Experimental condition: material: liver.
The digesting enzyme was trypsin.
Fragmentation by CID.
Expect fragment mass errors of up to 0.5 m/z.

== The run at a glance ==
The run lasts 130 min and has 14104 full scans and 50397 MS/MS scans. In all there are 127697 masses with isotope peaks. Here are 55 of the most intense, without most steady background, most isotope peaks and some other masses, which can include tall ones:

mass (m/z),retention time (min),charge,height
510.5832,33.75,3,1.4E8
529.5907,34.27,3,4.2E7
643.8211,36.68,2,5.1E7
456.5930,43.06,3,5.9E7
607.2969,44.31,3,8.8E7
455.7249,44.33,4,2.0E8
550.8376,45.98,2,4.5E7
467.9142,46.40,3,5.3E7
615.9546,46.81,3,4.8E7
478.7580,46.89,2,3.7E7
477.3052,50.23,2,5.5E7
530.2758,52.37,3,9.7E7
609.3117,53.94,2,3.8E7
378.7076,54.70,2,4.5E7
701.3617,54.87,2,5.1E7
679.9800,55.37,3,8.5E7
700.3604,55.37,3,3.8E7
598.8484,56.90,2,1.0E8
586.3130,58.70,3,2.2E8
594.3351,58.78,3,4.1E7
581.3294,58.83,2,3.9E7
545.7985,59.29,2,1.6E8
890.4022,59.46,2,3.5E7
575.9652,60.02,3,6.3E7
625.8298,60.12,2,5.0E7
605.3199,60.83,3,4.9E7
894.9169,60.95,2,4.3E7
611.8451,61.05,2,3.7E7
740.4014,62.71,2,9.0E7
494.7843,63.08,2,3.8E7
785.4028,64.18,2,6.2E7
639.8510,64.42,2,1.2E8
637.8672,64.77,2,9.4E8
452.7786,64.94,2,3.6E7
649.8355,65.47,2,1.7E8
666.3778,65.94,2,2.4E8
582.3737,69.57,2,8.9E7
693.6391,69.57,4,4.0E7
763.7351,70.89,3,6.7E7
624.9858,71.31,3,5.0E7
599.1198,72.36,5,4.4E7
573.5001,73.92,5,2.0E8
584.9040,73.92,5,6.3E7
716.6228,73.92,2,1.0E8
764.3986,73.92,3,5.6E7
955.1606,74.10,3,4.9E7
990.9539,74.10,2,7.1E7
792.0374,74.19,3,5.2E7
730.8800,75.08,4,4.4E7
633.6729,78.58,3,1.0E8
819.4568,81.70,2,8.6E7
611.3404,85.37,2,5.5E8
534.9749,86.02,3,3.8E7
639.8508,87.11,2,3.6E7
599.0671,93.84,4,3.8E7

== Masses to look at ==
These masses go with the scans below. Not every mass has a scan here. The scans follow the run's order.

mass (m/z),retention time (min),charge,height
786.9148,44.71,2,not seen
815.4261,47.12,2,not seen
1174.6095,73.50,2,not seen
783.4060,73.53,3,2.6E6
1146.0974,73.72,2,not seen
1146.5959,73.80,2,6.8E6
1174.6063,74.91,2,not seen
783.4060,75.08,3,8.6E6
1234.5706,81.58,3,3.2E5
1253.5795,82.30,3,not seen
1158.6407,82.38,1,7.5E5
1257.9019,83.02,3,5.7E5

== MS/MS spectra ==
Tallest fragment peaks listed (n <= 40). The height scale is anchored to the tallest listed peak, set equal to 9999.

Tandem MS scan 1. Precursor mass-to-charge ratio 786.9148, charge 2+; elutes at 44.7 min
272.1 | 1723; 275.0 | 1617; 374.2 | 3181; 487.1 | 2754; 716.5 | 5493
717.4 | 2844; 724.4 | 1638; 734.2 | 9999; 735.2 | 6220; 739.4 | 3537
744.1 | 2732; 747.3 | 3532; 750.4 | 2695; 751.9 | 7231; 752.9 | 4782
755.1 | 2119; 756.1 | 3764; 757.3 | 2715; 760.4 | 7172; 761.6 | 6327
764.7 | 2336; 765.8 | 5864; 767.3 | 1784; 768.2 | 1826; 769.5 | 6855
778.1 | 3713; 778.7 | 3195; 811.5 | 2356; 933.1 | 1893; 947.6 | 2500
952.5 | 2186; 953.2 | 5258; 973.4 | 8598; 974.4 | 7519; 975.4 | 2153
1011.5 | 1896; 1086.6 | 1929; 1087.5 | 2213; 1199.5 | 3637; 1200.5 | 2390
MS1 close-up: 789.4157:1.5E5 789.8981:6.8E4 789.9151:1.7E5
What each peak is:
| m/z | ion |
|---|---|
| 739.4 | y7 |
| 973.4 | y9 |
| 1086.6 | y10 |
| 1199.5 | y11 |
| 275.0 | b2 |
| 374.2 | b3 |
| 487.1 | b4 |
| 947.6 | b8 |
| 778.1 | p-H2O++ |
| 778.7 | p-NH3++ |
| 1200.5 | y11 isotope |
Best candidate: NC[+57.0215]VILPHIGSATYK (0.90)

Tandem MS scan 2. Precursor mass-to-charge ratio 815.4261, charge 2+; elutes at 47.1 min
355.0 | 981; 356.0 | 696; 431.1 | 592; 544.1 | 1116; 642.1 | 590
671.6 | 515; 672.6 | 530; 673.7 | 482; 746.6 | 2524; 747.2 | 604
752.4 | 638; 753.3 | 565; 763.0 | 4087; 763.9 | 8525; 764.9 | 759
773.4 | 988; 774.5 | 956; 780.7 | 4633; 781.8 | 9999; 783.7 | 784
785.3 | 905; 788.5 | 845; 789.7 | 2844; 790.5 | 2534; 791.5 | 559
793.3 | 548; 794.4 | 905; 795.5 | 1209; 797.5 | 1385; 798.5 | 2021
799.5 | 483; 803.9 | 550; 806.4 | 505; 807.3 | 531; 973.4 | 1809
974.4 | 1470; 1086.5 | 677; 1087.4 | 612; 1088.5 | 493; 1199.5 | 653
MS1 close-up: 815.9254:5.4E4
What each peak is: none
Best candidate: not identified

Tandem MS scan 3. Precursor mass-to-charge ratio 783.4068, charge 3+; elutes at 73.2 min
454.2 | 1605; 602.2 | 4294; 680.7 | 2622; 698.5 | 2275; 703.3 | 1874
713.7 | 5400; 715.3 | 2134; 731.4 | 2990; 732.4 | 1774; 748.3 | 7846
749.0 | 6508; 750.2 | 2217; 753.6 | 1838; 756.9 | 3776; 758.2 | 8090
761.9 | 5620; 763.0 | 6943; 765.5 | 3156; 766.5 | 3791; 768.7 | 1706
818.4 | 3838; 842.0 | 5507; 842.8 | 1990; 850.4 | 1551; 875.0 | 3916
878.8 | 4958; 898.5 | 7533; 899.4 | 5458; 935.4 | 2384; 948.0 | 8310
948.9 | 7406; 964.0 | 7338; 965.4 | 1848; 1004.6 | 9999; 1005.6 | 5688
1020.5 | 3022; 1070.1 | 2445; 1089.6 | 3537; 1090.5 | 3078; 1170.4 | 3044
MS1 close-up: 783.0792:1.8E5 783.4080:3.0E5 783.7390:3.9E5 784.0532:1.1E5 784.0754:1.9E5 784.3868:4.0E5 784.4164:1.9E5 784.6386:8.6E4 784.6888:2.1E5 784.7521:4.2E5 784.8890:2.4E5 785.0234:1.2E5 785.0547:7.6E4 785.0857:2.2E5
What each peak is:
| m/z | ion |
|---|---|
| 703.3 | y11++ |
| 842.0 | y13++ |
| 898.5 | y14++ |
| 948.0 | y15++ |
| 1004.6 | y16++ |
| 454.2 | b5 |
| 768.7 | b14++ |
| 1089.6 | y8 or y18++ |
Best candidate: VAGLLVLNYSNDYNH[+57.0215]WLATK (0.25); alternatively VAGLLVLNYSND[+57.0215]YNHWLATK (0.10); alternatively something unlisted (0.65)
The site of the modification is ambiguous.

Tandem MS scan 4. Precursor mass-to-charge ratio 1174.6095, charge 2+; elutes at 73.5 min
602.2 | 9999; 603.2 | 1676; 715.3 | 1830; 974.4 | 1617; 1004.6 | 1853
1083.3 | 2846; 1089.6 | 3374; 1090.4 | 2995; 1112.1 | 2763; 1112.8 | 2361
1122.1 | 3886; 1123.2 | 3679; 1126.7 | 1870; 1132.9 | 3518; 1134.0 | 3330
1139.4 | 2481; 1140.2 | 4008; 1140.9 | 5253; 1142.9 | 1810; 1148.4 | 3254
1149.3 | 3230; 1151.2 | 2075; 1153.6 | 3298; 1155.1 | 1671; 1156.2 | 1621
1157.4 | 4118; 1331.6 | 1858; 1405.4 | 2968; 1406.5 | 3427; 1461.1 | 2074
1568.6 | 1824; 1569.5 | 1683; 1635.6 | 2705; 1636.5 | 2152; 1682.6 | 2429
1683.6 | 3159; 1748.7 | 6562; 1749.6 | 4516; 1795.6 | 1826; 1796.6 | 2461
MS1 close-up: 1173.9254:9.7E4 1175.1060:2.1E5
What each peak is:
| m/z | ion |
|---|---|
| 1405.4 | y11 |
| 1568.6 | y12 |
| 1682.6 | y13 |
| 1795.6 | y14 |
| 1004.6 | y16++ |
| 1126.7 | b11-H2O |
| 1089.6 | y8 or y18++ |
| 1569.5 | y12 isotope |
| 1683.6 | y13 isotope |
| 1796.6 | y14 isotope |
Best candidate: VAGLLVLNYSNDYNH[+57.0215]WLATK (0.30); alternatively VAGLLVLNYSND[+57.0215]YNHWLATK (0.05); alternatively something unlisted (0.65)
The site of the modification is ambiguous.

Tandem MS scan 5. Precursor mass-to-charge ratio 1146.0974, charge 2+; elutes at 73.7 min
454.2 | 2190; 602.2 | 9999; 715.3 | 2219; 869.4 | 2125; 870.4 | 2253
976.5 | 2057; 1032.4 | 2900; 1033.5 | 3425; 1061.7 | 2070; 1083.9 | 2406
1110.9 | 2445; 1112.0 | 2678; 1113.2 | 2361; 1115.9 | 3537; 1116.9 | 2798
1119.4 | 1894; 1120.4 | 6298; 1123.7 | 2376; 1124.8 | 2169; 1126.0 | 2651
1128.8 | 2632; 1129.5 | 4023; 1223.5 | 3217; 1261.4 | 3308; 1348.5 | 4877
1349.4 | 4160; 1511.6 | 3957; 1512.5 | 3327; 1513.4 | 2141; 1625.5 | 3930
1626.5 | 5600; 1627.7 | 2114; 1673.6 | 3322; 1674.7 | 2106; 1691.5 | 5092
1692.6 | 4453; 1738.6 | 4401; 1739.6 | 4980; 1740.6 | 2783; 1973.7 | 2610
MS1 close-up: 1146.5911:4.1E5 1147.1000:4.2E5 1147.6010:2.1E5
What each peak is:
| m/z | ion |
|---|---|
| 869.4 | y7 |
| 1032.4 | y8 |
| 1261.4 | y10 |
| 1348.5 | y11 |
| 1511.6 | y12 |
| 1625.5 | y13 |
| 1738.6 | y14 |
| 870.4 | y14++ |
| 976.5 | y16++ |
| 454.2 | b5 |
| 1673.6 | b15 |
| 1349.4 | y11 isotope |
| 1512.5 | y12 isotope |
| 1674.7 | b15 isotope |
| 1739.6 | y14 isotope |
Best candidate: VAGLLVLNYSNDYNHWLATK (0.99)

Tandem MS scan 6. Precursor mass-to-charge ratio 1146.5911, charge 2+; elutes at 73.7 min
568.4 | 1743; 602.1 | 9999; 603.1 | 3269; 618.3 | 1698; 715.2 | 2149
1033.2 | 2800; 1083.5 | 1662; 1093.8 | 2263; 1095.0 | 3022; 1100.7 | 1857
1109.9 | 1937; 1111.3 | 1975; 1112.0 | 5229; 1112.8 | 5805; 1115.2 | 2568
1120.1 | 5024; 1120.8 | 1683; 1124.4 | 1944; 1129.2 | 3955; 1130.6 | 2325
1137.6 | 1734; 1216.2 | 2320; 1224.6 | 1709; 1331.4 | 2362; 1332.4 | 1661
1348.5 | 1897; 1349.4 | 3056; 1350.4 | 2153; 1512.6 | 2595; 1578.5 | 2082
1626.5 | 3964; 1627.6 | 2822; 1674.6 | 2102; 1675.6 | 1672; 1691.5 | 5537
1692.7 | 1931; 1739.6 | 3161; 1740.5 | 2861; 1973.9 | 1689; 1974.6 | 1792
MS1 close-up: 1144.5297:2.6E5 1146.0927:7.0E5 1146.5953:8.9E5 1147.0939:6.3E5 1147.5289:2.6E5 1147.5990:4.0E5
What each peak is:
| m/z | ion |
|---|---|
| 618.3 | y5 |
| 1349.4 | y11 |
| 1512.6 | y12 |
| 1626.5 | y13 |
| 1739.6 | y14 |
| 1674.6 | b15 |
| 1973.9 | b17 |
| 1331.4 | y11-H2O |
| 1033.2 | y17++ or y8 |
| 1137.6 | p-H2O++ |
| 1350.4 | y11 isotope |
| 1627.6 | y13 isotope |
| 1675.6 | b15 isotope |
| 1740.5 | y14 isotope |
Best candidate: VAGLLVLNYSNDYN[+0.9840]HWLATK (0.25); alternatively VAGLLVLNYSN[+0.9840]DYNHWLATK (0.15); alternatively something unlisted (0.60)
The site of the modification is ambiguous.

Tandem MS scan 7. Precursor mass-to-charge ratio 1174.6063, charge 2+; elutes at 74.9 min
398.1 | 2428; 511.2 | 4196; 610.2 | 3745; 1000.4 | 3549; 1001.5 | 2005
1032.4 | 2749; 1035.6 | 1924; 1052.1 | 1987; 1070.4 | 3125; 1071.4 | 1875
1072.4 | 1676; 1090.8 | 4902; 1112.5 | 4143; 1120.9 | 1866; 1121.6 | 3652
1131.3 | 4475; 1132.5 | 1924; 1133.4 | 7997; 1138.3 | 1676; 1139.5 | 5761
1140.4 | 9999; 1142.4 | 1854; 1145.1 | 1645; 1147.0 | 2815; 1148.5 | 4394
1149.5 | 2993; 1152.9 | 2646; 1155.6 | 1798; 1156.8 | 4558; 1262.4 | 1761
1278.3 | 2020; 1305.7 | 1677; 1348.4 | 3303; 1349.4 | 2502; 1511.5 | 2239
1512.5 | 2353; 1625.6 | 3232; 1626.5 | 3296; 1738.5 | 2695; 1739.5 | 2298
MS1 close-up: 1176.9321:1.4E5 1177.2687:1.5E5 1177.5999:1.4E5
What each peak is:
| m/z | ion |
|---|---|
| 1348.4 | y11 |
| 1511.5 | y12 |
| 1625.6 | y13 |
| 1738.5 | y14 |
| 398.1 | b4 |
| 511.2 | b5 |
| 610.2 | b6 |
| 1000.4 | b9 |
| 1052.1 | y18-H2O++ |
| 1070.4 | b10-NH3 |
| 1032.4 | y8 or y17++ |
| 1001.5 | b9 isotope |
| 1071.4 | b10-NH3 isotope |
| 1349.4 | y11 isotope |
| 1512.5 | y12 isotope |
| 1626.5 | y13 isotope |
| 1739.5 | y14 isotope |
Best candidate: [+57.0215]-VAGLLVLNYSNDYNHWLATK (0.40); alternatively something unlisted (0.60)

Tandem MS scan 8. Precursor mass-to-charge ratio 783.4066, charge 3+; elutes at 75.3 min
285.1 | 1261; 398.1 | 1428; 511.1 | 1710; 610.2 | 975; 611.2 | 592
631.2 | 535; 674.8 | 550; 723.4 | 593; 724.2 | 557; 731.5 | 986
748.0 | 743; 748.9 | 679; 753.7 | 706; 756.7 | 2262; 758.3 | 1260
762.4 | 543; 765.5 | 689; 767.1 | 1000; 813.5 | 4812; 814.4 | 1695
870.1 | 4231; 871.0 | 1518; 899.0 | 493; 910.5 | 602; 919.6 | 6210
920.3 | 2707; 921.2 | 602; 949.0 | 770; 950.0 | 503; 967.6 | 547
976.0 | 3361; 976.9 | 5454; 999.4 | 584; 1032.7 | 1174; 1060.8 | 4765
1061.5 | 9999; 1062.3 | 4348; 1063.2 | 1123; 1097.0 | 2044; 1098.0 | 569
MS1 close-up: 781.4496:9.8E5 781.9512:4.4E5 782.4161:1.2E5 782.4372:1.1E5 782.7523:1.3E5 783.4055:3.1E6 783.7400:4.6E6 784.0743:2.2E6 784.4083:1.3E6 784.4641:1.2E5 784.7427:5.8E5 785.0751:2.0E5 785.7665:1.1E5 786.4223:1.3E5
Compared with scan 5, this peptide measures about 57.02 Da heavier. The peaks in common include that scan's y14++ and y16++. Shifted by that mass: scan 5's b5 to 511.1.
What each peak is:
| m/z | ion |
|---|---|
| 631.2 | y10++ |
| 674.8 | y11++ |
| 756.7 | y12++ |
| 813.5 | y13++ |
| 870.1 | y14++ |
| 919.6 | y15++ |
| 976.0 | y16++ |
| 1061.5 | y18++ |
| 1097.0 | y19++ |
| 285.1 | b3 |
| 398.1 | b4 |
| 511.1 | b5 |
| 610.2 | b6 |
| 723.4 | b7 |
| 910.5 | y15-H2O++ |
| 731.5 | b13-H2O++ or y19+++ |
| 1032.7 | y17++ or y8 |
Best candidate: [+57.0215]-VAGLLVLNYSNDYNHWLATK (0.85); alternatively something unlisted (0.15)

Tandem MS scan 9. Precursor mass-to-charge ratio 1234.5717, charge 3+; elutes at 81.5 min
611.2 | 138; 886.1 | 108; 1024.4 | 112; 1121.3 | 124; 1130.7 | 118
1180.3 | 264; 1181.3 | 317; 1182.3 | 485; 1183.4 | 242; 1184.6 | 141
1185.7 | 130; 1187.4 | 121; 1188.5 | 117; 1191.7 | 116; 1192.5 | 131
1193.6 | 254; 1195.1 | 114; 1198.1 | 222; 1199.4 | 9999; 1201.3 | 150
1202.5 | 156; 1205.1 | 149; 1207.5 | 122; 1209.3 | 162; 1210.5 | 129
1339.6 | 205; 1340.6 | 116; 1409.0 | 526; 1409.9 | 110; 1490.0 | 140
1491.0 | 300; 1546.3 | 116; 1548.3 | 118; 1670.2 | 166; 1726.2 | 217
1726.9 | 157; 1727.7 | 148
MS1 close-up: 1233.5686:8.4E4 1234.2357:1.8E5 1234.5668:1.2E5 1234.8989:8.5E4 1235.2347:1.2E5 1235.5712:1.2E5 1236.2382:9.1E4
What each peak is:
| m/z | ion |
|---|---|
| 1180.3 | y19++ |
| 1409.0 | y23++ |
| 1726.2 | y28++ |
| 1182.3 | b19++ |
| 1339.6 | b22++ |
Best candidate: LHLDEDYPC[+57.0215]SLVGNWNTWYGEQDQAVHLWR (0.90)

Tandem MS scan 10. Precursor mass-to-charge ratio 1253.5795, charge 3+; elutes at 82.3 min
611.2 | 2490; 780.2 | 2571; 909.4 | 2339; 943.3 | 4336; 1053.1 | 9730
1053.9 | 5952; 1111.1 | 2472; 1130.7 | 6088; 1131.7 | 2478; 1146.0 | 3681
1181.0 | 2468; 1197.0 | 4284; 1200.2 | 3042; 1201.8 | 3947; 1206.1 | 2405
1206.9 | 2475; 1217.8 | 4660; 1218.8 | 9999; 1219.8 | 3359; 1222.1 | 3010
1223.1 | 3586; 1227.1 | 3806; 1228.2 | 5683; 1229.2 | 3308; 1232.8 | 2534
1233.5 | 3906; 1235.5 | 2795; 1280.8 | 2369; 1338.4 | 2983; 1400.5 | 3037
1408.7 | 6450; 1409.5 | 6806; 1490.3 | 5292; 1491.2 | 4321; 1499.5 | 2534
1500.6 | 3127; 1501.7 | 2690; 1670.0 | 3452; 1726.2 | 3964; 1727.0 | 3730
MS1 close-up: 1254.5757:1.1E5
What each peak is:
| m/z | ion |
|---|---|
| 611.2 | y4 |
| 909.4 | y7 |
| 1338.4 | y11 |
| 1130.7 | y18++ |
| 1408.7 | y23++ |
| 1490.3 | y24++ |
| 1670.0 | y27++ |
| 1726.2 | y28++ |
| 1197.0 | y29+++ |
| 780.2 | b6 |
| 943.3 | b7 |
| 1200.2 | b9 |
| 1400.5 | b11 |
| 1499.5 | b12 |
Best candidate: [+57.0215]-LHLDEDYPC[+57.0215]SLVGNWNTWYGEQDQAVHLWR (0.25); alternatively LH[+57.0215]LDEDYPC[+57.0215]SLVGNWNTWYGEQDQAVHLWR (0.10); alternatively something unlisted (0.65)
The site of the modification is ambiguous.

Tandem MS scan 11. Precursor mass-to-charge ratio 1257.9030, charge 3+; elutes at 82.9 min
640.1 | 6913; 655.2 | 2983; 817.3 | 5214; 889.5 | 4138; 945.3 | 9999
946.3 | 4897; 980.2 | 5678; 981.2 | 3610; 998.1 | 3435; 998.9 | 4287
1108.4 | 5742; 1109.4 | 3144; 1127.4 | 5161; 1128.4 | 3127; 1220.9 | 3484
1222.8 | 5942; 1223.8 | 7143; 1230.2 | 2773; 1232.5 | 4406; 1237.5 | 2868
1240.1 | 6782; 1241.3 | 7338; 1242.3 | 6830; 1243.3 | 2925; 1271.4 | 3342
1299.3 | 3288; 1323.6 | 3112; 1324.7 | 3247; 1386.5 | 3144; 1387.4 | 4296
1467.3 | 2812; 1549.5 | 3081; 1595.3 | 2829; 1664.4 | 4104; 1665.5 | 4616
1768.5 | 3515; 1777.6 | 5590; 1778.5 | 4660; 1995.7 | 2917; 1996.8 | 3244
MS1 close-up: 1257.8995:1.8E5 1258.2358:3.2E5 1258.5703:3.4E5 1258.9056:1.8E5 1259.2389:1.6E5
What each peak is:
| m/z | ion |
|---|---|
| 817.3 | y7 |
| 945.3 | y9 |
| 1108.4 | y10 |
| 1271.4 | y11 |
| 1386.5 | y12 |
| 1549.5 | y13 |
| 1664.4 | y14 |
| 1777.6 | y15 |
| 1220.9 | y31+++ |
| 640.1 | b5 |
| 980.2 | b8 |
| 1127.4 | b9 |
| 1241.3 | b10 |
| 998.1 | b17++ |
| 1323.6 | y23++ or b22-H2O++ |
| 946.3 | y9 isotope |
| 981.2 | b8 isotope |
| 1109.4 | y10 isotope |
| 1128.4 | b9 isotope |
| 1242.3 | b10 isotope |
| 1665.5 | y14 isotope |
| 1778.5 | y15 isotope |
Best candidate: [-17.0265]-QGWERPGWFNPQETAQVLDYDYYGAYGNQAHK (0.90)

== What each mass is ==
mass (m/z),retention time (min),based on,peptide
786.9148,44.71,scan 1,NC[+57.0215]VILPHIGSATYK
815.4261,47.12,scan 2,unknown
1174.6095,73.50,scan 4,VAGLLVLNYSNDYNH[+57.0215]WLATK (only a guess)
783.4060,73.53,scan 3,VAGLLVLNYSNDYNH[+57.0215]WLATK (only a guess)
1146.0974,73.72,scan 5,VAGLLVLNYSNDYNHWLATK
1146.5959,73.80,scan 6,VAGLLVLNYSNDYN[+0.9840]HWLATK (only a guess)
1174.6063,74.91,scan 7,[+57.0215]-VAGLLVLNYSNDYNHWLATK (only a guess)
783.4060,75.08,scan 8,[+57.0215]-VAGLLVLNYSNDYNHWLATK
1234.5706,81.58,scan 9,LHLDEDYPC[+57.0215]SLVGNWNTWYGEQDQAVHLWR
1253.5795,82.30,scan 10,[+57.0215]-LHLDEDYPC[+57.0215]SLVGNWNTWYGEQDQAVHLWR (only a guess)
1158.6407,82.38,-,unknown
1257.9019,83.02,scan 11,[-17.0265]-QGWERPGWFNPQETAQVLDYDYYGAYGNQAHK